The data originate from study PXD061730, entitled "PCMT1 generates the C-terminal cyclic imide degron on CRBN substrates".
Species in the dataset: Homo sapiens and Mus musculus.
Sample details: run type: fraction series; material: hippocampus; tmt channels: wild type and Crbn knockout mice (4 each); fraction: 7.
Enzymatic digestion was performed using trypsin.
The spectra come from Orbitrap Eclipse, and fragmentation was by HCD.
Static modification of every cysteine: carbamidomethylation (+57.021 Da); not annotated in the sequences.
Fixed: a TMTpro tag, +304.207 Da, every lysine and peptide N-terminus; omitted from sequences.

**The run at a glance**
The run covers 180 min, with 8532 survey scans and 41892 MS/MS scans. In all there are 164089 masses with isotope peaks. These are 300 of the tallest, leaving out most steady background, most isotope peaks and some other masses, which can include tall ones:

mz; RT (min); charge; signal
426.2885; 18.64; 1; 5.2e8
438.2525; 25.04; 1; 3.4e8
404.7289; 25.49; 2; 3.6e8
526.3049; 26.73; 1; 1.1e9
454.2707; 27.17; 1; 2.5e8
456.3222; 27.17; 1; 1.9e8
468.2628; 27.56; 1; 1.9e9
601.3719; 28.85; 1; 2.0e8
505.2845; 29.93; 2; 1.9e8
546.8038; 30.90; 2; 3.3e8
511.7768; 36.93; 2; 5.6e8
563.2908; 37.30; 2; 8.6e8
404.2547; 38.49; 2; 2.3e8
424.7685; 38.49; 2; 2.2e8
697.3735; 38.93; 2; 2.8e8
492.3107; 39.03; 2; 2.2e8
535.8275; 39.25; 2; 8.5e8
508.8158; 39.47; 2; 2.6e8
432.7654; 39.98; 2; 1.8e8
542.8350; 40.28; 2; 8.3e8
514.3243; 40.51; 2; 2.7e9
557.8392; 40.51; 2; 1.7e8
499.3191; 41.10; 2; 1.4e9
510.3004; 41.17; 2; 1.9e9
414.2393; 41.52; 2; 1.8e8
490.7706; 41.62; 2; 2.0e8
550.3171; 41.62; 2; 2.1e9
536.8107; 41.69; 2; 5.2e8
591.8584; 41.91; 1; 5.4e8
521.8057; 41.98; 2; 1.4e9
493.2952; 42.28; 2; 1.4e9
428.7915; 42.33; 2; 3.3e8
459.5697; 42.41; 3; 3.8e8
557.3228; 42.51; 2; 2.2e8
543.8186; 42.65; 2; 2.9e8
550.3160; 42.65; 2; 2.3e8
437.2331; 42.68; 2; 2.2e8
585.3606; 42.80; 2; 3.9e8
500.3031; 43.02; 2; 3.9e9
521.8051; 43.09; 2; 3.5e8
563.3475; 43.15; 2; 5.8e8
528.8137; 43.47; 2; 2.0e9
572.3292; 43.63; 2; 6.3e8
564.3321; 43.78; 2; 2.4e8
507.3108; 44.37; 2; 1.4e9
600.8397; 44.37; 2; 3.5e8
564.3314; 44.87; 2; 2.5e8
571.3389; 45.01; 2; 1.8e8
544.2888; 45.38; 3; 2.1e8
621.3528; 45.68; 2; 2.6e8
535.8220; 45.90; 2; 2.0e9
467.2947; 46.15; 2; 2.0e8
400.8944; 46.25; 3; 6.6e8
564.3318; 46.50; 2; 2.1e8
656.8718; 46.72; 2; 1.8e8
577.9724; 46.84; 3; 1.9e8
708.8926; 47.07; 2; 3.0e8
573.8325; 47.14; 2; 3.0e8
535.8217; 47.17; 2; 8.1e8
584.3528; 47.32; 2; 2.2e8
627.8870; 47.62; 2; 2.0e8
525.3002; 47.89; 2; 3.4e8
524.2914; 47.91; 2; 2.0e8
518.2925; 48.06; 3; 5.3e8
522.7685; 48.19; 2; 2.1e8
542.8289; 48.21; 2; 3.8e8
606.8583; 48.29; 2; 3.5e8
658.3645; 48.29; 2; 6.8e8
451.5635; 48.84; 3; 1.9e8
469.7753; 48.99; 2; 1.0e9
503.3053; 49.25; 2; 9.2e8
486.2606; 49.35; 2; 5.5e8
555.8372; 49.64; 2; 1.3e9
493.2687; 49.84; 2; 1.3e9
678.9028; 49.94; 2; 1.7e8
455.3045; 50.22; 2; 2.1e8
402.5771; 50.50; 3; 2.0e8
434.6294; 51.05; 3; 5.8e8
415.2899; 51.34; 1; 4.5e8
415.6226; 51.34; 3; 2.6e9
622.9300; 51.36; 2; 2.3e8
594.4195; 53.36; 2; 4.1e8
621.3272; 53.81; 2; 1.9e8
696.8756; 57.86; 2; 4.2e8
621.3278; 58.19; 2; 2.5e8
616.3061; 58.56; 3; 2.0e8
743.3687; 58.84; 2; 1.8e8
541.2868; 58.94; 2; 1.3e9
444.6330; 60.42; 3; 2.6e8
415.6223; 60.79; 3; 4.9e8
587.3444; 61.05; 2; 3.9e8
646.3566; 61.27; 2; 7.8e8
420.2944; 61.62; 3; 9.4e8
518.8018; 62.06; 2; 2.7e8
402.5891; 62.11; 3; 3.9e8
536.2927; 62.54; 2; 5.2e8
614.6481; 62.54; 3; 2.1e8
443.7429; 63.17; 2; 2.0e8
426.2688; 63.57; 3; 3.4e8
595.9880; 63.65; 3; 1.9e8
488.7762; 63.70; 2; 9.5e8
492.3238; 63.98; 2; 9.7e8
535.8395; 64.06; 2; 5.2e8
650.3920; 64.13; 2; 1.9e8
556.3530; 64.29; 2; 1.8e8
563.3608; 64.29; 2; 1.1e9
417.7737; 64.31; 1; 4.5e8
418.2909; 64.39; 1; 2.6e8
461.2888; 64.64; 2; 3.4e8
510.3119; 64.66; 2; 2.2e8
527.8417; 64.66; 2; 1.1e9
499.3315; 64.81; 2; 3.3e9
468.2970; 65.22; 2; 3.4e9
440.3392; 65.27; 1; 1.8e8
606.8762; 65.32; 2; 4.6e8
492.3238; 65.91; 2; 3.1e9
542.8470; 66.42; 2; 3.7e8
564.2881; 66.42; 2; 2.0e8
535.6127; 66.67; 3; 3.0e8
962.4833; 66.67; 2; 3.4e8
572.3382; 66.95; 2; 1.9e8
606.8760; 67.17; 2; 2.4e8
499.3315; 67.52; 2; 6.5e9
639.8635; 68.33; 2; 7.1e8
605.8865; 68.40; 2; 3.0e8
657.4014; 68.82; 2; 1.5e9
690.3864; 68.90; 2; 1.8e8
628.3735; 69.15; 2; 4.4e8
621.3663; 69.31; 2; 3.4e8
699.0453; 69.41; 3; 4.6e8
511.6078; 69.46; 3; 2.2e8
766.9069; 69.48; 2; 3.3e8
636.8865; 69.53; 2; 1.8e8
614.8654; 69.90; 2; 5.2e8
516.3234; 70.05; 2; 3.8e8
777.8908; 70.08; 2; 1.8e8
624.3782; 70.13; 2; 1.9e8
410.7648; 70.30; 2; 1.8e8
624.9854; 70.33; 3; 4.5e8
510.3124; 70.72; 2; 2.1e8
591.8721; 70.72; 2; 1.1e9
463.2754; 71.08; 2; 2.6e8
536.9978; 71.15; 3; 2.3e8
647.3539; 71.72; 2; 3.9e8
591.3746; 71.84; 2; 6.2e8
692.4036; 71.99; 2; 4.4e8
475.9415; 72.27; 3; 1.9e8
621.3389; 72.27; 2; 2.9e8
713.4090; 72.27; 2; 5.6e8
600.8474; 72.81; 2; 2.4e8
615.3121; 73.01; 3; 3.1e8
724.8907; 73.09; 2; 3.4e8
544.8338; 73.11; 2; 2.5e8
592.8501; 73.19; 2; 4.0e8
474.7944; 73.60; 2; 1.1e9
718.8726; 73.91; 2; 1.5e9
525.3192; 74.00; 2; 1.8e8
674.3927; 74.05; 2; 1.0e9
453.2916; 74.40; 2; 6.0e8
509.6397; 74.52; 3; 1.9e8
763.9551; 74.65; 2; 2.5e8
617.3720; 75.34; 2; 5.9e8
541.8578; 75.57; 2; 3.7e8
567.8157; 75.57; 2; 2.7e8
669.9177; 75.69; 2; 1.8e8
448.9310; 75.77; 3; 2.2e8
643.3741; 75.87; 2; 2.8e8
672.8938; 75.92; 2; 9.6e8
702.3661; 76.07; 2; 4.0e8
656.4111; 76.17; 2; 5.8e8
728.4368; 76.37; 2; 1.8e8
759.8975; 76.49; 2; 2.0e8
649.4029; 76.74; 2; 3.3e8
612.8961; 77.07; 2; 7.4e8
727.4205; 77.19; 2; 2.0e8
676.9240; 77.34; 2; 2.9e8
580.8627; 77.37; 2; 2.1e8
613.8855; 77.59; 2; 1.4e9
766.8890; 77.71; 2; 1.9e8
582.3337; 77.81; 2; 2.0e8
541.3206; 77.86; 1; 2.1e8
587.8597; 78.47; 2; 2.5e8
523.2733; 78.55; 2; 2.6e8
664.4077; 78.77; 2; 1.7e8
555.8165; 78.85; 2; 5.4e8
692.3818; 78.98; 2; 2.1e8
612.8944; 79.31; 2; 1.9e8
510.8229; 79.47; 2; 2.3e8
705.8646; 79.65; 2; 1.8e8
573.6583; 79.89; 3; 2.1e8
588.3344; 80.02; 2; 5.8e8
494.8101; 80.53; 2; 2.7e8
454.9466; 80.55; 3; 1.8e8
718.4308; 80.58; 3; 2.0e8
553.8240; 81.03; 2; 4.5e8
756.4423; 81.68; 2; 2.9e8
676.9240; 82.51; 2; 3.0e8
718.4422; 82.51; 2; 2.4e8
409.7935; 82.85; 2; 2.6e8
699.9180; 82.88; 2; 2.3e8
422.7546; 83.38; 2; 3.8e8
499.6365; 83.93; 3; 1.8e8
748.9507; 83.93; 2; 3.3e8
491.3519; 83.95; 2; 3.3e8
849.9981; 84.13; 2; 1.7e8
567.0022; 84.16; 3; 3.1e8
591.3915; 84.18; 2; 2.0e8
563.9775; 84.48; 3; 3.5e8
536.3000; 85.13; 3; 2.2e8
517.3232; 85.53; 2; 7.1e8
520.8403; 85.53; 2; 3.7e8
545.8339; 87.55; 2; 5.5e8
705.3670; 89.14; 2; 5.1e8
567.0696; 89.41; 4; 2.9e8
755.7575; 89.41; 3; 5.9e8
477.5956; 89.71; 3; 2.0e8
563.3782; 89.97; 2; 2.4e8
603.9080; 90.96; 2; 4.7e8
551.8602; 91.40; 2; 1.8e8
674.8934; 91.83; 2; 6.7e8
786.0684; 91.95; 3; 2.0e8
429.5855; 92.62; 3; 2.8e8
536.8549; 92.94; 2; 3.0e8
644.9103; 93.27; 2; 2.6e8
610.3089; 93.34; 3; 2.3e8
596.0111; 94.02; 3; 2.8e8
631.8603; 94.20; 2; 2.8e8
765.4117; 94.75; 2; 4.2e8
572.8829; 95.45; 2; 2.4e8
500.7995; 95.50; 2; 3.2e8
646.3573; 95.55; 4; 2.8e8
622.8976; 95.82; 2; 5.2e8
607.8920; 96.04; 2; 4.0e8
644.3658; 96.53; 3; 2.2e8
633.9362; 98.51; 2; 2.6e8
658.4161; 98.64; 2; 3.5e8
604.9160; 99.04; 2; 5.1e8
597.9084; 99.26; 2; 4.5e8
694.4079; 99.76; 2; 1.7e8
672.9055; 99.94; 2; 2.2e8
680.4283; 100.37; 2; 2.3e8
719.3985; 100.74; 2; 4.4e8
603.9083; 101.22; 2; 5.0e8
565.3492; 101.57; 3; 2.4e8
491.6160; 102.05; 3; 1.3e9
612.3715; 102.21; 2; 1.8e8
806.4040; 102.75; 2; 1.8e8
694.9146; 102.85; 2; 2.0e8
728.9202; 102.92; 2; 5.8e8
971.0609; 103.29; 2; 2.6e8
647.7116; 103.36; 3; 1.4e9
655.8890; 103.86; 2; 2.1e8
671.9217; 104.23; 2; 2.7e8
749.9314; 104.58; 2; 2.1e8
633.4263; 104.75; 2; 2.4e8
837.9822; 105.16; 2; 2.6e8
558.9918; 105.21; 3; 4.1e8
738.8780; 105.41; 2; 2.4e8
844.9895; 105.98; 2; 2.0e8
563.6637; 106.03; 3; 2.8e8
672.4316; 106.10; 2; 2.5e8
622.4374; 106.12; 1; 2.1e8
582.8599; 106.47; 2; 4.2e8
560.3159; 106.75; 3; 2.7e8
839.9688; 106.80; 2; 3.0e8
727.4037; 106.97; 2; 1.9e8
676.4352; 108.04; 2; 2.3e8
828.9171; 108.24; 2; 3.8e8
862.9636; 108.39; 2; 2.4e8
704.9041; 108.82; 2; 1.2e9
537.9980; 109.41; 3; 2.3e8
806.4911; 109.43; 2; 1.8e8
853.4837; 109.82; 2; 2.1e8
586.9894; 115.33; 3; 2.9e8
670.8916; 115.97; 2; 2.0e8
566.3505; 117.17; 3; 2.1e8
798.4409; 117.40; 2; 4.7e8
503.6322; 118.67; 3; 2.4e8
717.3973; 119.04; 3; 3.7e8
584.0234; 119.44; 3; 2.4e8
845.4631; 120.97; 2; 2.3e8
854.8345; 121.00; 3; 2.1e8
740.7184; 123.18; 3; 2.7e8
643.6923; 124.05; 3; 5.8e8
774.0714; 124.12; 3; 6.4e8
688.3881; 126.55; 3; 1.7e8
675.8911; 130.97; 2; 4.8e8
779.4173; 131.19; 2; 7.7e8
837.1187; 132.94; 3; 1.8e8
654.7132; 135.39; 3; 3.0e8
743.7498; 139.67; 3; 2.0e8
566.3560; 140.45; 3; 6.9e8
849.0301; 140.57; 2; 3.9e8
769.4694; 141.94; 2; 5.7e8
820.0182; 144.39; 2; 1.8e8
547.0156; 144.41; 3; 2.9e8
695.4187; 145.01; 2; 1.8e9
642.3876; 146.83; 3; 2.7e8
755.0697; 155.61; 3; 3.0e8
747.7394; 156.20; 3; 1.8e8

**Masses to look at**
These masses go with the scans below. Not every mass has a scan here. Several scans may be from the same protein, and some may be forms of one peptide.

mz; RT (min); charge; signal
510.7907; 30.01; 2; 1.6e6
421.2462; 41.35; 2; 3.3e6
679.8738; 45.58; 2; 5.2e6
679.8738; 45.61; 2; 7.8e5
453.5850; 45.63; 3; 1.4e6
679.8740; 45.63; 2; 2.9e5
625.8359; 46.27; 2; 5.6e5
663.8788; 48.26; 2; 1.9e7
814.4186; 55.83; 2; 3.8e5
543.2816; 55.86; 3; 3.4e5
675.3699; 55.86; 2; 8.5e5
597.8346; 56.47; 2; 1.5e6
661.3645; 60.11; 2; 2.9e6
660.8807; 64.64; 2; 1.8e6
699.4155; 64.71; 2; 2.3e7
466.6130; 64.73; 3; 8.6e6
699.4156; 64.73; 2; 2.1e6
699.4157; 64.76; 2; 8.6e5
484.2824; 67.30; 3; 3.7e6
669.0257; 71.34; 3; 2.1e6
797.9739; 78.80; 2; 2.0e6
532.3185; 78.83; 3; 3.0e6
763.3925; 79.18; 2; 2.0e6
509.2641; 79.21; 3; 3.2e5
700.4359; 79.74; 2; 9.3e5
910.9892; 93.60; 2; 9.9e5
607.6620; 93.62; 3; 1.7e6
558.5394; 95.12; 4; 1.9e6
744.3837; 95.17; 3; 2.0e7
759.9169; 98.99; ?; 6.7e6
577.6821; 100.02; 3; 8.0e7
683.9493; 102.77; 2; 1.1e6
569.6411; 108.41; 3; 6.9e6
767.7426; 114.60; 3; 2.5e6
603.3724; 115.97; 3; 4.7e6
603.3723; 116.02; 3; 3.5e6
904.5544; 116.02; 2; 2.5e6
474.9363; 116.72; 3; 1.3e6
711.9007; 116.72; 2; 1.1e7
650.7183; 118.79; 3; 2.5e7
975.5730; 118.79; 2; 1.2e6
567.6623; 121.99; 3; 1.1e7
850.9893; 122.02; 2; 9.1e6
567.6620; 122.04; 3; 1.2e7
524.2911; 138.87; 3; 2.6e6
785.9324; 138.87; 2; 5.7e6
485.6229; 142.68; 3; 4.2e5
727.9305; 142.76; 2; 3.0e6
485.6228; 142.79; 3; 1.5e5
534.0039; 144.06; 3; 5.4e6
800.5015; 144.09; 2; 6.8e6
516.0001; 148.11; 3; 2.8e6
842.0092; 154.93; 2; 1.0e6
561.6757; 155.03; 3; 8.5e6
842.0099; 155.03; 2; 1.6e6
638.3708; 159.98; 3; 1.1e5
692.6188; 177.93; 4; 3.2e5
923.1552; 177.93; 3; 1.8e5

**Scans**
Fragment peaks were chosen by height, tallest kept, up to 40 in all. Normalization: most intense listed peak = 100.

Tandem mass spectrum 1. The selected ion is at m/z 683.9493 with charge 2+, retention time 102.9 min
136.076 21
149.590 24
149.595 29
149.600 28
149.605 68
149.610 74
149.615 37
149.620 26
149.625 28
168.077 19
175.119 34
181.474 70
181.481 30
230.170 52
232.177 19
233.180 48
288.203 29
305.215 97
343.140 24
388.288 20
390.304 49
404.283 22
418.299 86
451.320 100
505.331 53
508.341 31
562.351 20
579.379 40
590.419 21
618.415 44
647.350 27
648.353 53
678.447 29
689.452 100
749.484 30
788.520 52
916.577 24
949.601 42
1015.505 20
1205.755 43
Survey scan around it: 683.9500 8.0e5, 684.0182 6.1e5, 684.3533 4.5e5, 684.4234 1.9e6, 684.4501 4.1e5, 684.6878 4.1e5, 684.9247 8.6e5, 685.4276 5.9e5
Proposed peptide: ISLAVQK
Probability: 0.90
Other contenders: LSLAVQK (prob. 0.05)
Source protein: Phospholipid-transporting ATPase ABCA3 (Abca3, Q8R420)
Fragment assignments, assuming the first:
intact tag: 305.215
a1: 390.304
b1: 418.299
y1: 451.320
b2: 505.331
y2-NH3: 562.351
y2: 579.379
a3: 590.419
b3: 618.415
y3: 678.447
b4: 689.452
y4: 749.484
b5: 788.520
b6: 916.577
y6: 949.601

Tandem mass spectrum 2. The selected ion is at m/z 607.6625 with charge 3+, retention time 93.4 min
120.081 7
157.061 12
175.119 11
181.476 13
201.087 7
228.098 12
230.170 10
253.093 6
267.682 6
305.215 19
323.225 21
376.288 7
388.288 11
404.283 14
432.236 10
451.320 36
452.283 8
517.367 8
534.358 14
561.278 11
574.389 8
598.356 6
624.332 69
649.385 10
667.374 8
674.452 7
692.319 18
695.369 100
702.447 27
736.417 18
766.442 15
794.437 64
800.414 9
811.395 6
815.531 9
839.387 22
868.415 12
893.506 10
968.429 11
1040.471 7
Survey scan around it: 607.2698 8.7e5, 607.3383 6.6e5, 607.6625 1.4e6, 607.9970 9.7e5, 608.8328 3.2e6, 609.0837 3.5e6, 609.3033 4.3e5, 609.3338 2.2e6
Proposed peptide: FGDAVVQSDM[+15.9949]K
Probability: 0.99
Source protein: Heat shock 70 kDa protein 1A (Hspa1a, Q61696) (or a close relative)
Fragment assignments:
Imm-F: 120.081
intact tag: 305.215
y1: 451.320
b1: 452.283
y2-CH4SO: 534.358
y2: 598.356
b3: 624.332
y3-CH4SO: 649.385
a4: 667.374
b4: 695.369
y4-CH4SO: 736.417
a5: 766.442
b5: 794.437
y4: 800.414
b6: 893.506

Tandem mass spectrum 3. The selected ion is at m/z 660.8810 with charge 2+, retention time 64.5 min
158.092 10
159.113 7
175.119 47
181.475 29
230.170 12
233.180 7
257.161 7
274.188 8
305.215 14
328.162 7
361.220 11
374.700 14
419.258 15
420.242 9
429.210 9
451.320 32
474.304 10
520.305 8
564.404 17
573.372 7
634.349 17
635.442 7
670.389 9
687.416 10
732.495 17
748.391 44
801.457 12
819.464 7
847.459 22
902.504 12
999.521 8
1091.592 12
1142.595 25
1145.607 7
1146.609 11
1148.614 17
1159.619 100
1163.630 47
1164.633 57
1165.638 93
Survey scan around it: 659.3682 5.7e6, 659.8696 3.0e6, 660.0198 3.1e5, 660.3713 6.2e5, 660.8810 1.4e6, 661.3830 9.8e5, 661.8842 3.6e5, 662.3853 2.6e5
Proposed peptide: NTNNVISVR
Probability: 0.99
Source protein: Threonine--tRNA ligase 2, cytoplasmic (Tars3, Q8BLY2)
Fragment assignments:
y1-NH3: 158.092
y1: 175.119
y2-NH3: 257.161
y2: 274.188
intact tag: 305.215
internal-NNV: 328.162
y3: 361.220
b1: 419.258
internal-TNNV: 429.210
y4: 474.304
b2: 520.305
y5: 573.372
b3: 634.349
y6-NH3: 670.389
y6: 687.416
b4: 748.391
y7: 801.457
a5: 819.464
b5: 847.459
y8: 902.504

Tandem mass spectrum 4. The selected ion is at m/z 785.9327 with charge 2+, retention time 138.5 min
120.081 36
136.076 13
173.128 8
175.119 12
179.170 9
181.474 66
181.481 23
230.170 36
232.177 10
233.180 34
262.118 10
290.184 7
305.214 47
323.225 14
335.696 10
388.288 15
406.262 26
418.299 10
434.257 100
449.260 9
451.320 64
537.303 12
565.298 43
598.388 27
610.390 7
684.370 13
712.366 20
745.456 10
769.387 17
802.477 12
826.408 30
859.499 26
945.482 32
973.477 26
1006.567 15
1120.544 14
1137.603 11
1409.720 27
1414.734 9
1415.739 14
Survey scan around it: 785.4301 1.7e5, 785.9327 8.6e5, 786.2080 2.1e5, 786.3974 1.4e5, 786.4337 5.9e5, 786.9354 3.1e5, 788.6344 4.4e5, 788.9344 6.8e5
Proposed peptide: EMFGGFFK
Probability: 0.99
Source protein: Sorting nexin-5 (Snx5, Q9D8U8)
Fragment assignments:
Imm-F: 120.081
internal-FGG: 262.118
intact tag: 305.214
a1: 406.262
b1: 434.257
y1: 451.320
a2: 537.303
b2: 565.298
y2: 598.388
a3: 684.370
b3: 712.366
y3: 745.456
b4: 769.387
y4: 802.477
b5: 826.408
y5: 859.499
a6: 945.482
b6: 973.477
y6: 1006.567
b7: 1120.544
y7: 1137.603

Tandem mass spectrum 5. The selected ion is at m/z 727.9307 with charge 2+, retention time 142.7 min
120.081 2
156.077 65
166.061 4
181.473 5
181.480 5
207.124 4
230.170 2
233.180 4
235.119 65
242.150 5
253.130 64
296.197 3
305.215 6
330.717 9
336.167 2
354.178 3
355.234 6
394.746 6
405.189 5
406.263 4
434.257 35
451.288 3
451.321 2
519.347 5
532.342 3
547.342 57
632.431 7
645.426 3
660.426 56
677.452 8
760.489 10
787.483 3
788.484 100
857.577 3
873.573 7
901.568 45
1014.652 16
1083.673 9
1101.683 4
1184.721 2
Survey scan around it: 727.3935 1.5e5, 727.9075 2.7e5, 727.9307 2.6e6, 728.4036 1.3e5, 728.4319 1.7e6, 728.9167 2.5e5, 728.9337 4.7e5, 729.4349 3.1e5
Proposed peptide: ELLQLLSTPH
Probability: 0.99
Source protein: MAGUK p55 subfamily member 3 (Mpp3, O88910)
Fragment assignments:
y1: 156.077
y2-H2O: 235.119
internal-LQ: 242.150
y2: 253.130
intact tag: 305.215
y3-H2O: 336.167
y3: 354.178
internal-LLQ: 355.234
a1: 406.263
b1: 434.257
a2: 519.347
b2: 547.342
a3: 632.431
b3: 660.426
a4: 760.489
b4: 788.484
a5: 873.573
b5: 901.568
b6: 1014.652
b7-H2O: 1083.673
b7: 1101.683
b8-H2O: 1184.721

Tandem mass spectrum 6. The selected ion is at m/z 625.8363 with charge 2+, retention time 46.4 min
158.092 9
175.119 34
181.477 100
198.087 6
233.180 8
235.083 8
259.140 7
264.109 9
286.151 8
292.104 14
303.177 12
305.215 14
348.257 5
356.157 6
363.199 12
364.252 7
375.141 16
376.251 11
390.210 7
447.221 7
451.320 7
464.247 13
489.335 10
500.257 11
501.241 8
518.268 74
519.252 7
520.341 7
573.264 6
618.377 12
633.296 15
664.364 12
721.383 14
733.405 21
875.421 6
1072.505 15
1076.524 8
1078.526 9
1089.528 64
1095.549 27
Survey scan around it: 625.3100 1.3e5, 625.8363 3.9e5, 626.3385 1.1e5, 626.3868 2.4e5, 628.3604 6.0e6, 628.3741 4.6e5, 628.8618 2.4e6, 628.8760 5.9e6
Proposed peptide: ALQ[+0.9840]DQSQR
Probability: 0.99
Source protein: Protein SCAI (Scai, Q8C8N2)
Fragment assignments:
y1-NH3: 158.092
y1: 175.119
y2-NH3: 286.151
y2: 303.177
intact tag: 305.215
a1: 348.257
b1: 376.251
y3: 390.210
b2: 489.335
y4-H2O: 500.257
y4-NH3: 501.241
y4: 518.268
b3: 618.377
y5: 633.296
b4: 733.405
y7: 875.421

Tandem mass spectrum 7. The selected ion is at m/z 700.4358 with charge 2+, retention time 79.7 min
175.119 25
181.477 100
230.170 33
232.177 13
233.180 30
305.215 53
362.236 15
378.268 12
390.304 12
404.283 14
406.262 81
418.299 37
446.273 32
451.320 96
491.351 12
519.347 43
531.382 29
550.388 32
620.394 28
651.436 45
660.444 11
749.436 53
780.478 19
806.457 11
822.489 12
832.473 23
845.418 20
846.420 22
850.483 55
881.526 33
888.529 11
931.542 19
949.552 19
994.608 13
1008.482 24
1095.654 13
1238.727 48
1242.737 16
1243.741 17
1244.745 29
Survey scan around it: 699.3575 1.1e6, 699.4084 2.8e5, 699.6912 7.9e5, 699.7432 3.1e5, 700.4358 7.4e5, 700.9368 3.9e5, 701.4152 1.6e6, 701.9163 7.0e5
Proposed peptide: TITETVK
Probability: 0.99
Source protein: Phospholipid-transporting ATPase ABCA3 (Abca3, Q8R420)
Fragment assignments:
intact tag: 305.215
a1: 378.268
b1: 406.262
y1: 451.320
a2: 491.351
b2: 519.347
y2: 550.388
b3: 620.394
y3: 651.436
b4: 749.436
y4: 780.478
a5: 822.489
b5-H2O: 832.473
b5: 850.483
y5: 881.526
b6-H2O: 931.542
b6: 949.552
y6: 994.608

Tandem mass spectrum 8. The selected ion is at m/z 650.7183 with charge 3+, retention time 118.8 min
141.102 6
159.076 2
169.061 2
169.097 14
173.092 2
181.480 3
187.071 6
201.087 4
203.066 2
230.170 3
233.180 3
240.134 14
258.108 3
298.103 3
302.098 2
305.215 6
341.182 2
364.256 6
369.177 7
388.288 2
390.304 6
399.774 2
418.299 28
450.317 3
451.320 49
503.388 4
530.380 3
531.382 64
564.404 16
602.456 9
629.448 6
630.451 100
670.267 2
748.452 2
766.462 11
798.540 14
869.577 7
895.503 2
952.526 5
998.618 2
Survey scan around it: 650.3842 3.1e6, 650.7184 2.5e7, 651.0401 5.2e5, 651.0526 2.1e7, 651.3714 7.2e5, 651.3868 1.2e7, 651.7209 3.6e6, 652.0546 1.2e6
Proposed peptide: LLVPAAEGEDSLK
Probability: 0.99
Source protein: KH domain-containing RNA-binding protein QKI (Qki, Q9QYS9)
Fragment assignments:
internal-PA-CO: 141.102
internal-EG-CO: 159.076
internal-EG-H2O: 169.061
internal-PA: 169.097
internal-AE-CO: 173.092
internal-EG: 187.071
internal-AE: 201.087
internal-DS: 203.066
internal-PAA: 240.134
internal-AEG: 258.108
internal-GED: 302.098
intact tag: 305.215
internal-PAAE: 369.177
a1: 390.304
b1: 418.299
y1: 451.320
a2: 503.388
b2: 531.382
y2: 564.404
a3: 602.456
b3: 630.451
y4-H2O: 748.452
y4: 766.462
b5: 798.540
b6: 869.577
y5: 895.503
y6: 952.526
b7: 998.618

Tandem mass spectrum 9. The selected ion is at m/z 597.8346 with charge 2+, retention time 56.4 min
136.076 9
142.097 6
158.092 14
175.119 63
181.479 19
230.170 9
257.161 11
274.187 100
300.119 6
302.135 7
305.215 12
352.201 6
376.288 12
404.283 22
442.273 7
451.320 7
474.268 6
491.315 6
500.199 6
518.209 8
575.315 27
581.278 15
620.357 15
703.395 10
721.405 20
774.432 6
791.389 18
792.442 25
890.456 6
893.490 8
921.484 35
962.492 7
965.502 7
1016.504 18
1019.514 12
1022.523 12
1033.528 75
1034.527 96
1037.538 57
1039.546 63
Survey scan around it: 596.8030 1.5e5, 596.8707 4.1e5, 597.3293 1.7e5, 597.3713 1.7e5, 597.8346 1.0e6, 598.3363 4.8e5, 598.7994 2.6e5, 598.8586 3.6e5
Proposed peptide: VSETAEVR
Probability: 0.99
Source protein: TATA element modulatory factor (Tmf1, B9EKI3)
Fragment assignments:
y1-NH3: 158.092
y1: 175.119
y2-NH3: 257.161
y2: 274.187
internal-ETA: 302.135
intact tag: 305.215
a1: 376.288
b1: 404.283
y4: 474.268
b2: 491.315
y5: 575.315
b3: 620.357
b4-H2O: 703.395
b4: 721.405
b5-H2O: 774.432
y7: 791.389
b5: 792.442
a6: 893.490
b6: 921.484

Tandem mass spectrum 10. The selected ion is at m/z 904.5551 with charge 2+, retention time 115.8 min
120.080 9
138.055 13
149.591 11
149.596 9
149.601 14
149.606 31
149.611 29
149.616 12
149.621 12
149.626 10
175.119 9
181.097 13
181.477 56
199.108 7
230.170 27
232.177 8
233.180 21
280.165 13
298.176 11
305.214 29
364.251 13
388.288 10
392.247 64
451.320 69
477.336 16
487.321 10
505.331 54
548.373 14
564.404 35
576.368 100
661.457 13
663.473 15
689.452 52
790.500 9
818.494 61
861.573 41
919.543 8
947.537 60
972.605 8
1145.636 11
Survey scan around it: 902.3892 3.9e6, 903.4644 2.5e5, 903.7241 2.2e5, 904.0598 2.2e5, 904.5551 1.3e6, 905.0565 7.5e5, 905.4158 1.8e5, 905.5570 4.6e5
Proposed peptide: SLALEEPTVIK
Probability: 0.99
Source protein: Sorting nexin-5 (Snx5, Q9D8U8)
Fragment assignments:
internal-PT-H2O: 181.097
internal-PT: 199.108
internal-PTV-H2O: 280.165
internal-PTV: 298.176
intact tag: 305.214
a1: 364.251
b1: 392.247
y1: 451.320
a2: 477.336
b2-H2O: 487.321
b2: 505.331
a3: 548.373
y2: 564.404
b3: 576.368
a4: 661.457
y3: 663.473
b4: 689.452
a5: 790.500
b5: 818.494
y5: 861.573
a6: 919.543
b6: 947.537
y6-H2O: 972.605
b8: 1145.636

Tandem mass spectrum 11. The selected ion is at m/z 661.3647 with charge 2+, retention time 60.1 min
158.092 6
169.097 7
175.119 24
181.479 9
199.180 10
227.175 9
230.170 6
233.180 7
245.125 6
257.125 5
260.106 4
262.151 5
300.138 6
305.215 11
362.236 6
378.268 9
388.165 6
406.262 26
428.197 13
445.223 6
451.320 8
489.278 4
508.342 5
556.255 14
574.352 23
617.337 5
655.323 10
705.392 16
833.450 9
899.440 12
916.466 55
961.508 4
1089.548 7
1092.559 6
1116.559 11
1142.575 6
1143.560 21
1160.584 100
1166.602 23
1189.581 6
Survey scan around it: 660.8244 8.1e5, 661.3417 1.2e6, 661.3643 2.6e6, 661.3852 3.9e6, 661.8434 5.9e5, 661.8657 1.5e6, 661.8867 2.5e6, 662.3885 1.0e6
Proposed peptide: TPAMQQVSR
Probability: 0.99
Source protein: LHFPL tetraspan subfamily member 2 protein (Lhfpl2, Q8BGA2)
Fragment assignments:
y1-NH3: 158.092
y1: 175.119
y2-NH3: 245.125
y2: 262.151
internal-PAM: 300.138
intact tag: 305.215
a1: 378.268
internal-MQQ: 388.165
b1: 406.262
internal-PAMQ: 428.197
y4: 489.278
internal-PAMQQ: 556.255
b3: 574.352
y5: 617.337
internal-PAMQQV: 655.323
b4: 705.392
b5: 833.450
y8-NH3: 899.440
y8: 916.466
b6: 961.508

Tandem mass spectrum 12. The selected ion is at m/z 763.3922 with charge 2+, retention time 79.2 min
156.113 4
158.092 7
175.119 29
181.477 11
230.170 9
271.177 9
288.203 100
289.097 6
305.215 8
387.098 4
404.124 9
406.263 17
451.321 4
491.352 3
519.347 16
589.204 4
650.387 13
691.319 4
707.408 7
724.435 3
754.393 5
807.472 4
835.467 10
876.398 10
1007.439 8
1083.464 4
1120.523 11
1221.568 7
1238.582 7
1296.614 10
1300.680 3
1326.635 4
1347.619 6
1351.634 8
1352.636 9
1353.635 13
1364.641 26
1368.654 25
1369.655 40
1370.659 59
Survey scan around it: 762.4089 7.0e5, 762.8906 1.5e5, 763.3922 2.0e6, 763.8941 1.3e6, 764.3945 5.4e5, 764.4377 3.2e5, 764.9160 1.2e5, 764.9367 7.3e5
Proposed peptide: TLMGQCQDLR
Probability: 0.99
Source protein: Rho guanine nucleotide exchange factor 6 (Arhgef6, Q8K4I3)
Fragment assignments:
y1-NH3: 158.092
y1: 175.119
y2-NH3: 271.177
y2: 288.203
internal-QC: 289.097
intact tag: 305.215
internal-CQD: 404.124
b1: 406.263
a2: 491.352
b2: 519.347
b3: 650.387
y5: 691.319
b4: 707.408
p-H2O++: 754.393
a5: 807.472
b5: 835.467
y7: 876.398
y8: 1007.439
y9: 1120.523
b8: 1238.582

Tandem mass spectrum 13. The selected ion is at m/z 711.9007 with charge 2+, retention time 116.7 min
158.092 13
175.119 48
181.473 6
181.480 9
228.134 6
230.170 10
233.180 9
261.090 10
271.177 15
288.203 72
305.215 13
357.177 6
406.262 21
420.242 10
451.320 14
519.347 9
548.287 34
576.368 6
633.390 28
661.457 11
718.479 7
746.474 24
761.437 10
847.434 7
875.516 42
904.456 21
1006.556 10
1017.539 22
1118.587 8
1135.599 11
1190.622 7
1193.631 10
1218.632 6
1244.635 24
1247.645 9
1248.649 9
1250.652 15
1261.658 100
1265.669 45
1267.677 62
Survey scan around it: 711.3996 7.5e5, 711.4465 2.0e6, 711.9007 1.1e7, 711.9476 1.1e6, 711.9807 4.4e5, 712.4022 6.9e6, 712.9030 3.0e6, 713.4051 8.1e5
Proposed peptide: TLGGLEMELR
Probability: 0.99
Source protein: Hypoxia up-regulated protein 1 (Hyou1, Q9JKR6)
Fragment assignments:
y1-NH3: 158.092
y1: 175.119
internal-LGG: 228.134
internal-EM: 261.090
y2-NH3: 271.177
y2: 288.203
intact tag: 305.215
internal-GGLE: 357.177
b1: 406.262
b2: 519.347
y4: 548.287
b3: 576.368
b4: 633.390
a5: 718.479
b5: 746.474
y7: 847.434
b6: 875.516
y8: 904.456
b7: 1006.556
y9: 1017.539
b8: 1135.599

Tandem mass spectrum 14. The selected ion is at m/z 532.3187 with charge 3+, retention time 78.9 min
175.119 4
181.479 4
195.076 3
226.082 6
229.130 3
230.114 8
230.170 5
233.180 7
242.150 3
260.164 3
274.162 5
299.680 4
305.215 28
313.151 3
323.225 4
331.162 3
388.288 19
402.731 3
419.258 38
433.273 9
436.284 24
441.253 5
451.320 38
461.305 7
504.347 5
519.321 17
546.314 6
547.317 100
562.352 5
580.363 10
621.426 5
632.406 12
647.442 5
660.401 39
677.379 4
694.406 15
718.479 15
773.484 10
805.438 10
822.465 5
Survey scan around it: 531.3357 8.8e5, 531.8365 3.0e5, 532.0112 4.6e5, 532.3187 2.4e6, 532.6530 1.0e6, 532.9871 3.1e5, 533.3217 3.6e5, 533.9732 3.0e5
Proposed peptide: NQILQNEK
Probability: 0.99
Source protein: Myosin-10 (Myh10, Q61879)
Fragment assignments:
internal-QI: 242.150
intact tag: 305.215
y4-H2O++: 402.731
b1: 419.258
y1: 451.320
a2: 519.321
b2: 547.317
y2-H2O: 562.352
y2: 580.363
a3: 632.406
b3: 660.401
y3-NH3: 677.379
y3: 694.406
b4: 773.484
y4-NH3: 805.438
y4: 822.465

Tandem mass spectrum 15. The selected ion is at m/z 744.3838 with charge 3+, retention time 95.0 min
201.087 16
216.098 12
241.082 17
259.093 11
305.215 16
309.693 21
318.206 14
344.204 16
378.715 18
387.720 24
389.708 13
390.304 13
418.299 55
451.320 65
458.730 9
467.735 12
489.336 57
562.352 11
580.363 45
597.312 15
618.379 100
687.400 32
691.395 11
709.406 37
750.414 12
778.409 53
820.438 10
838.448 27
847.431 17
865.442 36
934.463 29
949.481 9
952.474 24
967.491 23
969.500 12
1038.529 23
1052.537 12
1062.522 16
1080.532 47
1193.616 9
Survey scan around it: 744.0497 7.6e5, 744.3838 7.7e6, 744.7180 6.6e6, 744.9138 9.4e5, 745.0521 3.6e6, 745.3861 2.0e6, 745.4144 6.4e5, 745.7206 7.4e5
Proposed peptide: IAECSSQLAEEEEK
Probability: 0.99
Source protein: Myosin-10 (Myh10, Q61879)
Fragment assignments:
internal-AE: 201.087
internal-SQ: 216.098
internal-EE-H2O: 241.082
internal-EE: 259.093
intact tag: 305.215
a1: 390.304
b1: 418.299
y1: 451.320
b2: 489.336
y2-H2O: 562.352
y2: 580.363
b3: 618.379
y3-H2O: 691.395
y3: 709.406
a4: 750.414
b4: 778.409
y4-H2O: 820.438
y4: 838.448
b5-H2O: 847.431
b5: 865.442
b6-H2O: 934.463
y5-H2O: 949.481
b6: 952.474
y5: 967.491
y6: 1038.529
a7: 1052.537
b7-H2O: 1062.522
b7: 1080.532
b8: 1193.616

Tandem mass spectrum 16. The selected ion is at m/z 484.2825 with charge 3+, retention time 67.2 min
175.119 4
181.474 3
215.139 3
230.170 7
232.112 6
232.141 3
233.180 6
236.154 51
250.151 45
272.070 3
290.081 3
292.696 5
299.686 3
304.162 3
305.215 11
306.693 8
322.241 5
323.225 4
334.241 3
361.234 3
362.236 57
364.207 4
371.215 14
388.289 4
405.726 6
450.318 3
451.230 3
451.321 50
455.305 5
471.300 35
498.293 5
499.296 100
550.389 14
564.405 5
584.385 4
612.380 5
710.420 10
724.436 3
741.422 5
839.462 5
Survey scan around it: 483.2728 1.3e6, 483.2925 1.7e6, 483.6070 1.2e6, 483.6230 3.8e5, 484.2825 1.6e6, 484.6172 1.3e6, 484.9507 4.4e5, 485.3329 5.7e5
Proposed peptide: GHLECVK
Probability: 0.99
Source protein: Kinase D-interacting substrate of 220 kDa (Kidins220, E9Q9B7)
Fragment assignments:
b2++: 250.151
internal-EC-H2O: 272.070
internal-EC: 290.081
intact tag: 305.215
b3++: 306.693
a1: 334.241
b1: 362.236
b4++: 371.215
b5++: 451.230
y1: 451.321
a2: 471.300
b2: 499.296
y2: 550.389
a3: 584.385
b3: 612.380
y3: 710.420
b4: 741.422
y4: 839.462

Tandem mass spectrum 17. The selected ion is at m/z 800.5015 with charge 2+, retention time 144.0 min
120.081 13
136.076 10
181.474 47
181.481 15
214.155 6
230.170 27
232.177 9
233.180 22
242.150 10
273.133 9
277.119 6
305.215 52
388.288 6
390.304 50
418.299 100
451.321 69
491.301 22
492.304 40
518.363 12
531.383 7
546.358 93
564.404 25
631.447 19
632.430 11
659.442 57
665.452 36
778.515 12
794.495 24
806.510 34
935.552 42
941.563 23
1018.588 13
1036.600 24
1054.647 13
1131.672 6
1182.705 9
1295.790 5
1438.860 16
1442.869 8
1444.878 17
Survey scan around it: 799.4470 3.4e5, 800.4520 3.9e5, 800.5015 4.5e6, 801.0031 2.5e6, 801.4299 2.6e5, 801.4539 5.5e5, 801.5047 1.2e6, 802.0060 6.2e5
Proposed peptide: LQLFETLK
Probability: 0.99
Source protein: Threonine--tRNA ligase 2, cytoplasmic (Tars3, Q8BLY2)
Fragment assignments:
Imm-F: 120.081
internal-QL-CO: 214.155
internal-QL: 242.150
internal-FE: 277.119
intact tag: 305.215
a1: 390.304
b1: 418.299
y1: 451.321
a2: 518.363
b2: 546.358
y2: 564.404
a3: 631.447
b3: 659.442
y3: 665.452
a4: 778.515
y4: 794.495
b4: 806.510
b5: 935.552
y5: 941.563
b6-H2O: 1018.588
b6: 1036.600
y6: 1054.647
b7-H2O: 1131.672
y7: 1182.705

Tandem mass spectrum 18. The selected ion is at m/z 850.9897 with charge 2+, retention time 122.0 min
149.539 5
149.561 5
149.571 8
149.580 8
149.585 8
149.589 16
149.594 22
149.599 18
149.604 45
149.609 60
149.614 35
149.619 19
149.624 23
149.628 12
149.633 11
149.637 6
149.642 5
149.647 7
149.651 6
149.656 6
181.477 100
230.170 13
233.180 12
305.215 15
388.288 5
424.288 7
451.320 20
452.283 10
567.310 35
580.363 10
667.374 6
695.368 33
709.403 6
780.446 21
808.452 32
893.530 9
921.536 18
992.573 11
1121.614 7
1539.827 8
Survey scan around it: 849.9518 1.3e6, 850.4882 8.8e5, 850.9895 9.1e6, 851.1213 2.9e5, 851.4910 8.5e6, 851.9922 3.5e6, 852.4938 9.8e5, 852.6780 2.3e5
Proposed peptide: FDQLLAEEK
Probability: 0.99
Source protein: Myosin-10 (Myh10, Q61879) (or a close relative)
Fragment assignments:
intact tag: 305.215
a1: 424.288
y1: 451.320
b1: 452.283
b2: 567.310
y2: 580.363
a3: 667.374
b3: 695.368
y3: 709.403
y4: 780.446
b4: 808.452
y5: 893.530
b5: 921.536
b6: 992.573
b7: 1121.614

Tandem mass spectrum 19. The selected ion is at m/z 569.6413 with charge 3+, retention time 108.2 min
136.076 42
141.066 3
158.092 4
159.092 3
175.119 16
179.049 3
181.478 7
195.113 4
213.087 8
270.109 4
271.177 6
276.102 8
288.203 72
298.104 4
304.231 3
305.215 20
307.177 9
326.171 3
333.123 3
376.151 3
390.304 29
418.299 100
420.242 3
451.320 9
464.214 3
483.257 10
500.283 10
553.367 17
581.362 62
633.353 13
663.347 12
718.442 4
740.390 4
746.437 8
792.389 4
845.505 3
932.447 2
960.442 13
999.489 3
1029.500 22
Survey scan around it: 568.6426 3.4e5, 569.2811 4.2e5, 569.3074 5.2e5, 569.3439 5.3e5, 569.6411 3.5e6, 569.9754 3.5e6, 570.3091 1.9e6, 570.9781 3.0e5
Proposed peptide: LYPPS[-18.0106]AEYPDLR
Probability: 0.85
Other contenders: another sequence or form (prob. 0.15)
Source protein: Creatine kinase U-type, mitochondrial (Ckmt1, P30275) (or a close relative)
Fragment assignments:
Imm-Y: 136.076
internal-S[-18.0106]A: 141.066
y1-NH3: 158.092
y1: 175.119
internal-PP: 195.113
internal-PD: 213.087
internal-S[-18.0106]AE: 270.109
y2-NH3: 271.177
y2: 288.203
intact tag: 305.215
internal-PDL: 326.171
internal-YPD: 376.151
a1: 390.304
b1: 418.299
internal-PPS[-18.0106]AE: 464.214
y4-NH3: 483.257
y4: 500.283
a2: 553.367
b2: 581.362
y5: 663.347
y6: 792.389
y8: 932.447
y9: 1029.500

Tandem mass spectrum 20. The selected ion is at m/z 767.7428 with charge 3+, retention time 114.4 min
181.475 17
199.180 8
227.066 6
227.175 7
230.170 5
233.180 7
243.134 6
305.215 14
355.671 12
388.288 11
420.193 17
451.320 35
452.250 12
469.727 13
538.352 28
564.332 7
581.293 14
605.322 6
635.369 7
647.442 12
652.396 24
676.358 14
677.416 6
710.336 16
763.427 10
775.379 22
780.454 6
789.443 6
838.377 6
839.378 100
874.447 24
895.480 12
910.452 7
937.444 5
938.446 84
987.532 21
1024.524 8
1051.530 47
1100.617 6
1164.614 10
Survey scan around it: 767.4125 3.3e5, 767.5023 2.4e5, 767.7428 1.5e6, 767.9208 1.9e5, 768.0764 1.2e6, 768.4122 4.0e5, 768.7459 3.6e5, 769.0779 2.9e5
Proposed peptide: M[+15.9949]EEEVLLLEDQNSK
Probability: 0.99
Source protein: Myosin-10 (Myh10, Q61879)
Fragment assignments:
internal-LL-CO: 199.180
internal-LL: 227.175
internal-LE: 243.134
intact tag: 305.215
y1: 451.320
b1: 452.250
y2: 538.352
b2: 581.293
y3-NH3: 635.369
y3: 652.396
b3: 710.336
y4-NH3: 763.427
b4-CH4SO: 775.379
y4: 780.454
b4: 839.378
b5-CH4SO: 874.447
y5: 895.480
a5: 910.452
b5: 938.446
b6-CH4SO: 987.532
y6: 1024.524
b6: 1051.530
b7-CH4SO: 1100.617
b7: 1164.614

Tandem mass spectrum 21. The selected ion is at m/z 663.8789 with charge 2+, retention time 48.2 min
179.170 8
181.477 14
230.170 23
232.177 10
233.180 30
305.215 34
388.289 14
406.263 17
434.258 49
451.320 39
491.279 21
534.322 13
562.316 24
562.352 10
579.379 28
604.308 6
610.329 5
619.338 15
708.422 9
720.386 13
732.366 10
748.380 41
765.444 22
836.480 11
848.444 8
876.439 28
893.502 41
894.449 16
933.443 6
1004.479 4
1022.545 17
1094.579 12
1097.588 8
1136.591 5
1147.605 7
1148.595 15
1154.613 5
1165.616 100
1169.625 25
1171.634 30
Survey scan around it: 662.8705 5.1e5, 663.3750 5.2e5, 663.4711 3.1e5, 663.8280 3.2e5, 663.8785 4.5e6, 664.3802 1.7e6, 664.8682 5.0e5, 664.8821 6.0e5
Proposed peptide: EGAGEQK
Probability: 0.99
Source protein: Interleukin enhancer-binding factor 3 (Ilf3, Q9Z1X4)
Fragment assignments:
intact tag: 305.215
a1: 406.263
b1: 434.258
y1: 451.320
b2: 491.279
a3: 534.322
b3: 562.316
y2-NH3: 562.352
y2: 579.379
b4: 619.338
y3: 708.422
a5: 720.386
b5: 748.380
y4: 765.444
y5: 836.480
a6: 848.444
b6: 876.439
y6: 893.502

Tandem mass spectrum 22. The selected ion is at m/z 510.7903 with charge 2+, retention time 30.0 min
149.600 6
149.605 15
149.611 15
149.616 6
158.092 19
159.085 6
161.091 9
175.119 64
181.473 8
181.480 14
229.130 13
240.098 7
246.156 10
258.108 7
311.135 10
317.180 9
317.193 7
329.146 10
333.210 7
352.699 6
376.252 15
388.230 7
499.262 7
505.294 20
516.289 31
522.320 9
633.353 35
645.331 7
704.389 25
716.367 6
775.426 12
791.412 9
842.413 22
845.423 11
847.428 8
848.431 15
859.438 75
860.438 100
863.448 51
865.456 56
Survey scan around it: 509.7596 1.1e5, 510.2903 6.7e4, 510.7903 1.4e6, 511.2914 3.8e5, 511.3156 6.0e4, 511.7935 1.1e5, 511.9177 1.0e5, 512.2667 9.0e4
Proposed peptide: AEQAAAR
Probability: 0.99
Source protein: TATA element modulatory factor (Tmf1, B9EKI3)
Fragment assignments:
y1-NH3: 158.092
y1: 175.119
y2-NH3: 229.130
y2: 246.156
internal-EQA-H2O: 311.135
y3: 317.193
internal-EQA: 329.146
b1: 376.252
y4: 388.230
y5-NH3: 499.262
b2: 505.294
y5: 516.289
b3: 633.353
y6: 645.331
b4: 704.389
b5: 775.426

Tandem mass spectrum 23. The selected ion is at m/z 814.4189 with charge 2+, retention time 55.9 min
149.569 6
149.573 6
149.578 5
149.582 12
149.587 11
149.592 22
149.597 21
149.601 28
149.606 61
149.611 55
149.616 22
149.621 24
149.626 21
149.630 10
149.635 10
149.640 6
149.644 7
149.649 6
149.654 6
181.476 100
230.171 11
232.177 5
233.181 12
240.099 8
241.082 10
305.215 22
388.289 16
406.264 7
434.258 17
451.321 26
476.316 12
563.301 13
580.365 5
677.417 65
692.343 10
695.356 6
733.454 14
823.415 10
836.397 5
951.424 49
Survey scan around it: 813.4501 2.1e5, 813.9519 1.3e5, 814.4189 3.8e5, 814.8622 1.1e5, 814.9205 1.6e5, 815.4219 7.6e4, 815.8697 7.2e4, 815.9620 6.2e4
Proposed peptide: EEEGSDPEK
Probability: 0.99
Source protein: Phospholipid-transporting ATPase ABCA3 (Abca3, Q8R420)
Fragment assignments:
intact tag: 305.215
a1: 406.264
b1: 434.258
y1: 451.321
b2: 563.301
y2: 580.365
y3: 677.417
b3: 692.343
b5: 836.397
b6: 951.424

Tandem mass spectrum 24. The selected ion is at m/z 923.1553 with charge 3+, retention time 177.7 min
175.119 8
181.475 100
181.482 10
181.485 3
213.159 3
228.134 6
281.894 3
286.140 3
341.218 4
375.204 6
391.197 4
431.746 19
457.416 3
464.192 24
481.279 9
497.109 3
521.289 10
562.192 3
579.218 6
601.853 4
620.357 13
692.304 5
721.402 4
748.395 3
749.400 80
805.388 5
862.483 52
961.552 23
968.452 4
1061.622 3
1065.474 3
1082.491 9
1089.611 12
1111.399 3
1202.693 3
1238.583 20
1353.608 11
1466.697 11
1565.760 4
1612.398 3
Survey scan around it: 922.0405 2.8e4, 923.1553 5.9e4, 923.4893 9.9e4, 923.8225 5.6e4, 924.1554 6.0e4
Proposed peptide: SEVELVQLVIDGVNYLIDCER
Probability: 0.99
Source protein: Creatine kinase U-type, mitochondrial (Ckmt1, P30275) (or a close relative)
Fragment assignments:
y1: 175.119
internal-LV: 213.159
internal-VQ: 228.134
internal-IDG: 286.140
internal-LVQ: 341.218
internal-NYL: 391.197
y3: 464.192
b2: 521.289
y4-NH3: 562.192
y4: 579.218
b3: 620.357
y5: 692.304
a4: 721.402
b4: 749.400
y6: 805.388
b5: 862.483
b6: 961.552
y7: 968.452
a7: 1061.622
y8-NH3: 1065.474
y8: 1082.491
b7: 1089.611
b8: 1202.693
y10: 1238.583
y11: 1353.608
y12: 1466.697
y13: 1565.760

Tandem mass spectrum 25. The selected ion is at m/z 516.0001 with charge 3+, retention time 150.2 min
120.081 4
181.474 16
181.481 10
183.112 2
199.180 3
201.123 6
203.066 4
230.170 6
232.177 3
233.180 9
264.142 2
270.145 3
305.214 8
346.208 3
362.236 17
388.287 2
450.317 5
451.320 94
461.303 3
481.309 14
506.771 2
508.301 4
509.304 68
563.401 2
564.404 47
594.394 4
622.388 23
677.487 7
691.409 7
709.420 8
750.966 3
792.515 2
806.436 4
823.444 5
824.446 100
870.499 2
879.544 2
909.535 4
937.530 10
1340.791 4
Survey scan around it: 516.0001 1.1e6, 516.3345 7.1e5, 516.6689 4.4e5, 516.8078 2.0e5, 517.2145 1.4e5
Proposed peptide: unassigned

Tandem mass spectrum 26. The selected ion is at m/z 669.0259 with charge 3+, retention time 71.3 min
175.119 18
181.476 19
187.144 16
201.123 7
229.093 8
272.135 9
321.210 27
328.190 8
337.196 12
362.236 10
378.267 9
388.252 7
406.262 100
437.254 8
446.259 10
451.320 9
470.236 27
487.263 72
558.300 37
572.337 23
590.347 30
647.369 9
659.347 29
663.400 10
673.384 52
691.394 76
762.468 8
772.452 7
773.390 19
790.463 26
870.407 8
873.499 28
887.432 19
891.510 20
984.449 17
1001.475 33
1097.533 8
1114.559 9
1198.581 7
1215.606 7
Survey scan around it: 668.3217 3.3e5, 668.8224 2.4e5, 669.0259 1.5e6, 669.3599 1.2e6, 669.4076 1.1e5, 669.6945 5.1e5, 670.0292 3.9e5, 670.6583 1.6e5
Proposed peptide: TPSTVTLNNNTAPTNR
Probability: 0.99
Source protein: Kinase D-interacting substrate of 220 kDa (Kidins220, E9Q9B7)
Fragment assignments:
y1: 175.119
internal-TV: 201.123
internal-NN: 229.093
y2-NH3: 272.135
a1: 378.267
b1: 406.262
y4-NH3: 470.236
y4: 487.263
y5: 558.300
b3-H2O: 572.337
b3: 590.347
y6: 659.347
a4: 663.400
b4-H2O: 673.384
b4: 691.394
a5: 762.468
b5-H2O: 772.452
y7: 773.390
b5: 790.463
y8-NH3: 870.407
b6-H2O: 873.499
y8: 887.432
b6: 891.510
y9-NH3: 984.449
y9: 1001.475
y10-NH3: 1097.533
y10: 1114.559
y11-NH3: 1198.581
y11: 1215.606

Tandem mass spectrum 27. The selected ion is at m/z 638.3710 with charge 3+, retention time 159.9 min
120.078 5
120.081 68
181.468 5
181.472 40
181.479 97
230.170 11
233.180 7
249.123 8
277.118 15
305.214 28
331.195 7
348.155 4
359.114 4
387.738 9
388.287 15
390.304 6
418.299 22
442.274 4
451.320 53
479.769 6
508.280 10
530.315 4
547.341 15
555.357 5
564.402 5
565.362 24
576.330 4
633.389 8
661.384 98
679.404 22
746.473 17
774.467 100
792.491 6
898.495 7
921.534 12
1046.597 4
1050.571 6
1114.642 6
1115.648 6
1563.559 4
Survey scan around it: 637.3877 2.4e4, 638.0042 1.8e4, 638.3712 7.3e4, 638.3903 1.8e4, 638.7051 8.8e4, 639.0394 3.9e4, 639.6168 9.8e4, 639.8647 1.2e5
Proposed peptide: LENLFEALNNK
Probability: 0.99
Source protein: Caspase-14 (CASP14, P31944, Homo sapiens), a common contaminant
Fragment assignments:
Imm-F: 120.081
internal-FE-CO: 249.123
internal-FE: 277.118
intact tag: 305.214
internal-FEA: 348.155
a1: 390.304
b1: 418.299
y1: 451.320
b2: 547.341
y2: 565.362
a3: 633.389
b3: 661.384
y3: 679.404
a4: 746.473
b4: 774.467
y4: 792.491
b5: 921.534
b6: 1050.571

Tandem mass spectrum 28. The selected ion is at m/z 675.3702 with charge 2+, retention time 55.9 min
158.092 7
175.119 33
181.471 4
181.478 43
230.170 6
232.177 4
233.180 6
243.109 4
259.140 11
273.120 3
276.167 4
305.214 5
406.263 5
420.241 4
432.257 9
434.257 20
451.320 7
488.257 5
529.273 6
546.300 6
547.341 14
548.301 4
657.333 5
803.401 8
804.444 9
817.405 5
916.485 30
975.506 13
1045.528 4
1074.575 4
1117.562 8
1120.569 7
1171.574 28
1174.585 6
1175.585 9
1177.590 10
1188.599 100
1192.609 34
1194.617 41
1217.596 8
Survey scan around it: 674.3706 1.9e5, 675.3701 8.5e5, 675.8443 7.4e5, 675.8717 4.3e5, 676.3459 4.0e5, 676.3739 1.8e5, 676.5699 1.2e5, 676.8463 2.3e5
Proposed peptide: EIEQNGVTR
Probability: 0.99
Source protein: Transmembrane and coiled-coil domain protein 3 (Tmcc3, Q8R310)
Fragment assignments:
y1-NH3: 158.092
y1: 175.119
y2-NH3: 259.140
y2: 276.167
intact tag: 305.214
a1: 406.263
y4: 432.257
b1: 434.257
y5-NH3: 529.273
y5: 546.300
b2: 547.341
y6-NH3: 657.333
y7: 803.401
b4: 804.444
y8: 916.485
b6: 975.506
b7: 1074.575

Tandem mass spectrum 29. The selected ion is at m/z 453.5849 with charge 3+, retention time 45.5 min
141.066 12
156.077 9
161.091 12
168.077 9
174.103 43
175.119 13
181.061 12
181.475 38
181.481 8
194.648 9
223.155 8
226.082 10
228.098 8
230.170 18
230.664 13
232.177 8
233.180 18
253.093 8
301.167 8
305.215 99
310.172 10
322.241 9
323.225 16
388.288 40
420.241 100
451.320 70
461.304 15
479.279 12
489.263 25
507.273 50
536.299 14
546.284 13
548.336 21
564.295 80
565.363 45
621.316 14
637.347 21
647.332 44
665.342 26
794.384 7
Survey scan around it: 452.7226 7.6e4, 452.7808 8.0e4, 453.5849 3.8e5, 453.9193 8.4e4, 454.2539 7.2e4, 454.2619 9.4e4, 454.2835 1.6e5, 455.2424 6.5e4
Proposed peptide: DSGTENK
Probability: 0.95
Source protein: Hamartin (Tsc1, Q9EP53)
Fragment assignments:
intact tag: 305.215
b1: 420.241
y1: 451.320
a2: 479.279
b2-H2O: 489.263
b2: 507.273
a3: 536.299
b3-H2O: 546.284
y2-NH3: 548.336
b3: 564.295
y2: 565.363
a4: 637.347
b4-H2O: 647.332
b4: 665.342
b5: 794.384

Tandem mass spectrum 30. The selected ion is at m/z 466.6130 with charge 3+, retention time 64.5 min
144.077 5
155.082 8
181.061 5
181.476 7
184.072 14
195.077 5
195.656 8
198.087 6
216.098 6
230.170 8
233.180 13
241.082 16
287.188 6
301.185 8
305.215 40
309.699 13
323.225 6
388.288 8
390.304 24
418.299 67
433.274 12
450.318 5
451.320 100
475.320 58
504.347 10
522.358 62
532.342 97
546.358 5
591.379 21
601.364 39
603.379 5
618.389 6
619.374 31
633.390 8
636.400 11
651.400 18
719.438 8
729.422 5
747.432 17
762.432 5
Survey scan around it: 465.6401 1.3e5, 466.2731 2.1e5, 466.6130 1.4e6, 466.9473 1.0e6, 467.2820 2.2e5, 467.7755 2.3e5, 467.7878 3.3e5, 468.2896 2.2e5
Proposed peptide: LGGSQEAK
Probability: 0.99
Source protein: MAGUK p55 subfamily member 3 (Mpp3, O88910)
Fragment assignments:
internal-SQ-H2O: 198.087
internal-SQ: 216.098
intact tag: 305.215
a1: 390.304
b1: 418.299
y1: 451.320
b2: 475.320
a3: 504.347
y2: 522.358
b3: 532.342
a4: 591.379
b4-H2O: 601.364
b4: 619.374
y3-H2O: 633.390
y3: 651.400
a5: 719.438
b5-H2O: 729.422
b5: 747.432
y4-NH3: 762.432

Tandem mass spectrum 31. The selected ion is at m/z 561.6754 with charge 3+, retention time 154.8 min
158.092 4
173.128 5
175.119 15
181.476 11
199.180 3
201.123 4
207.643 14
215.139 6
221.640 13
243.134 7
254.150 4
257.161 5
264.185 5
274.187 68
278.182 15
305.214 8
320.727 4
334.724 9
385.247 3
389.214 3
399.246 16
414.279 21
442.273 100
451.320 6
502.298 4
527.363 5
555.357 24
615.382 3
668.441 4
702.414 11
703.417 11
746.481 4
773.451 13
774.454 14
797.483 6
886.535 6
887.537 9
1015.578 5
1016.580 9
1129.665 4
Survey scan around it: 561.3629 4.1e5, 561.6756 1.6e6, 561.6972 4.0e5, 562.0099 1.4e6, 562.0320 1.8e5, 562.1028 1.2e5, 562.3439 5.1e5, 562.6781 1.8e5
Proposed peptide: HILELASILDVR
Probability: 0.99
Source protein: Protein SCAI (Scai, Q8C8N2)
Fragment assignments:
y1-NH3: 158.092
internal-SI-CO: 173.128
y1: 175.119
internal-SI: 201.123
internal-LE-CO: 215.139
b1++: 221.640
internal-LE: 243.134
y2-NH3: 257.161
y2: 274.187
b2++: 278.182
intact tag: 305.214
b3++: 334.724
internal-LASI: 385.247
y3: 389.214
b4++: 399.246
a1: 414.279
b1: 442.273
y4: 502.298
a2: 527.363
b2: 555.357
y5: 615.382
b3: 668.441
y6: 702.414
y7: 773.451
b4: 797.483
y8: 886.535
y9: 1015.578

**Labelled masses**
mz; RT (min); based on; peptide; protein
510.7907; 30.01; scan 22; AEQAAAR; Tmf1
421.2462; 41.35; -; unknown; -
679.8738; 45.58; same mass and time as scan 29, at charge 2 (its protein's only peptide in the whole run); DSGTENK; Tsc1 (rests on one peptide)
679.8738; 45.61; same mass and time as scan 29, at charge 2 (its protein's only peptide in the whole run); DSGTENK; Tsc1 (rests on one peptide)
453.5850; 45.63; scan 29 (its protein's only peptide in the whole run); DSGTENK; Tsc1 (rests on one peptide)
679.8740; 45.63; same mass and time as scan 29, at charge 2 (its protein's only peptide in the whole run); DSGTENK; Tsc1 (rests on one peptide)
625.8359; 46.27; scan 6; ALQ[+0.9840]DQSQR; Scai
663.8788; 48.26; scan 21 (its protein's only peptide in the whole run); EGAGEQK; Ilf3 (rests on one peptide)
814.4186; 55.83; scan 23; EEEGSDPEK; Abca3
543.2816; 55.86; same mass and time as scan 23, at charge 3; EEEGSDPEK; Abca3
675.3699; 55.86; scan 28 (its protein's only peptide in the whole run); EIEQNGVTR; Tmcc3 (rests on one peptide)
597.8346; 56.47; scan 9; VSETAEVR; Tmf1
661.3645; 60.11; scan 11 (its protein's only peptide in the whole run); TPAMQQVSR; Lhfpl2 (rests on one peptide)
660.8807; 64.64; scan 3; NTNNVISVR; Tars3
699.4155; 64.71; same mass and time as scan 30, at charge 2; LGGSQEAK; Mpp3
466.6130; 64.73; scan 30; LGGSQEAK; Mpp3
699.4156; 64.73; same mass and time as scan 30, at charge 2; LGGSQEAK; Mpp3
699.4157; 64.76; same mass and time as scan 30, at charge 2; LGGSQEAK; Mpp3
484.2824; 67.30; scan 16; GHLECVK; Kidins220
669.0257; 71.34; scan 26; TPSTVTLNNNTAPTNR; Kidins220
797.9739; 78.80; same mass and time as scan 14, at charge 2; NQILQNEK; Myh10
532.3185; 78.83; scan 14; NQILQNEK; Myh10
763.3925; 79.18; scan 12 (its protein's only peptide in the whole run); TLMGQCQDLR; Arhgef6 (rests on one peptide)
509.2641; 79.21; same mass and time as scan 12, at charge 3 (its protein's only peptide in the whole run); TLMGQCQDLR; Arhgef6 (rests on one peptide)
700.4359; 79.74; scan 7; TITETVK; Abca3
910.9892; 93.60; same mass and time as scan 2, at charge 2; FGDAVVQSDM[+15.9949]K; Hspa1a (or a close relative)
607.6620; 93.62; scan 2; FGDAVVQSDM[+15.9949]K; Hspa1a (or a close relative)
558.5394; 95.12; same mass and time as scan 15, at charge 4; IAECSSQLAEEEEK; Myh10
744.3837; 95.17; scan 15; IAECSSQLAEEEEK; Myh10
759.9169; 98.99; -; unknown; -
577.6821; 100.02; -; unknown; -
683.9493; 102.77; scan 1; ISLAVQK; Abca3
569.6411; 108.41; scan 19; LYPPS[-18.0106]AEYPDLR; Ckmt1 (or a close relative)
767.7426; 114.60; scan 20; M[+15.9949]EEEVLLLEDQNSK; Myh10
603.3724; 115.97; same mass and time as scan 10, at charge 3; SLALEEPTVIK; Snx5
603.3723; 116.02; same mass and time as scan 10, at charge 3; SLALEEPTVIK; Snx5
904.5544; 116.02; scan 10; SLALEEPTVIK; Snx5
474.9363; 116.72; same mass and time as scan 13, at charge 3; TLGGLEMELR; Hyou1
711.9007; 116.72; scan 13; TLGGLEMELR; Hyou1
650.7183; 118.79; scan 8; LLVPAAEGEDSLK; Qki
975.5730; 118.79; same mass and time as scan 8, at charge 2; LLVPAAEGEDSLK; Qki
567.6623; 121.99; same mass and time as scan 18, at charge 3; FDQLLAEEK; Myh10 (or a close relative)
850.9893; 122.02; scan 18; FDQLLAEEK; Myh10 (or a close relative)
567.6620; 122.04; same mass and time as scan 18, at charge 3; FDQLLAEEK; Myh10 (or a close relative)
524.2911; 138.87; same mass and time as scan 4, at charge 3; EMFGGFFK; Snx5
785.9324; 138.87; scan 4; EMFGGFFK; Snx5
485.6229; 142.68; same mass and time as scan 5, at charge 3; ELLQLLSTPH; Mpp3
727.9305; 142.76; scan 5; ELLQLLSTPH; Mpp3
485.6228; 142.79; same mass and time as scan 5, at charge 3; ELLQLLSTPH; Mpp3
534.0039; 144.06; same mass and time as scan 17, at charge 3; LQLFETLK; Tars3
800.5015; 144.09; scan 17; LQLFETLK; Tars3
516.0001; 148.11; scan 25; unknown; -
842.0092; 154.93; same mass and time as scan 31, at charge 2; HILELASILDVR; Scai
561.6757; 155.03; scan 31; HILELASILDVR; Scai
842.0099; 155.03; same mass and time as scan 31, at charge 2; HILELASILDVR; Scai
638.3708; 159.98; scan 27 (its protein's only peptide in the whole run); LENLFEALNNK; CASP14 of Homo sapiens, a contaminant (rests on one peptide)
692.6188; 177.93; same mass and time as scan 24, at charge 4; SEVELVQLVIDGVNYLIDCER; Ckmt1 (or a close relative)
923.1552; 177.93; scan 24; SEVELVQLVIDGVNYLIDCER; Ckmt1 (or a close relative)

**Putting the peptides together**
- Scans 1, 7 and 23: 3 peptides of Phospholipid-transporting ATPase ABCA3 (Abca3, Q8R420). These scans cover residues 92-98, 504-512 and 1402-1408 of its 1704 residues.
- Scans 3 and 17: 2 peptides of Threonine--tRNA ligase 2, cytoplasmic (Tars3, Q8BLY2). These scans cover residues 124-131 and 145-153 of its 790 residues.
- Scans 4 and 10: 2 peptides of Sorting nexin-5 (Snx5, Q9D8U8). These scans cover residues 181-188 and 253-263 of its 404 residues.
- Scans 5 and 30: 2 peptides of MAGUK p55 subfamily member 3 (Mpp3, O88910). These scans cover residues 90-99 and 351-358 of its 568 residues.
- Scans 6 and 31: 2 peptides of Protein SCAI (Scai, Q8C8N2). These scans cover residues 464-471 and 584-595 of its 606 residues.
- Scans 9 and 22: 2 peptides of TATA element modulatory factor (Tmf1, B9EKI3). These scans cover residues 144-151 and 726-732 of its 1091 residues.
- Scans 14, 15, 18 and 20: 4 peptides of Myosin-10 (Myh10, Q61879). These scans cover residues 938-945, 983-996, 1008-1021 and 1453-1461 of its 1976 residues. 1 of the peptides could also come from a close relative.
- Scans 16 and 26: 2 peptides of Kinase D-interacting substrate of 220 kDa (Kidins220, E9Q9B7). These scans cover residues 181-187 and 1702-1717 of its 1793 residues.
- Scans 19 and 24: 2 peptides of Creatine kinase U-type, mitochondrial (Ckmt1, P30275). These scans cover residues 47-58 and 379-399 of its 418 residues. Each could also come from a close relative.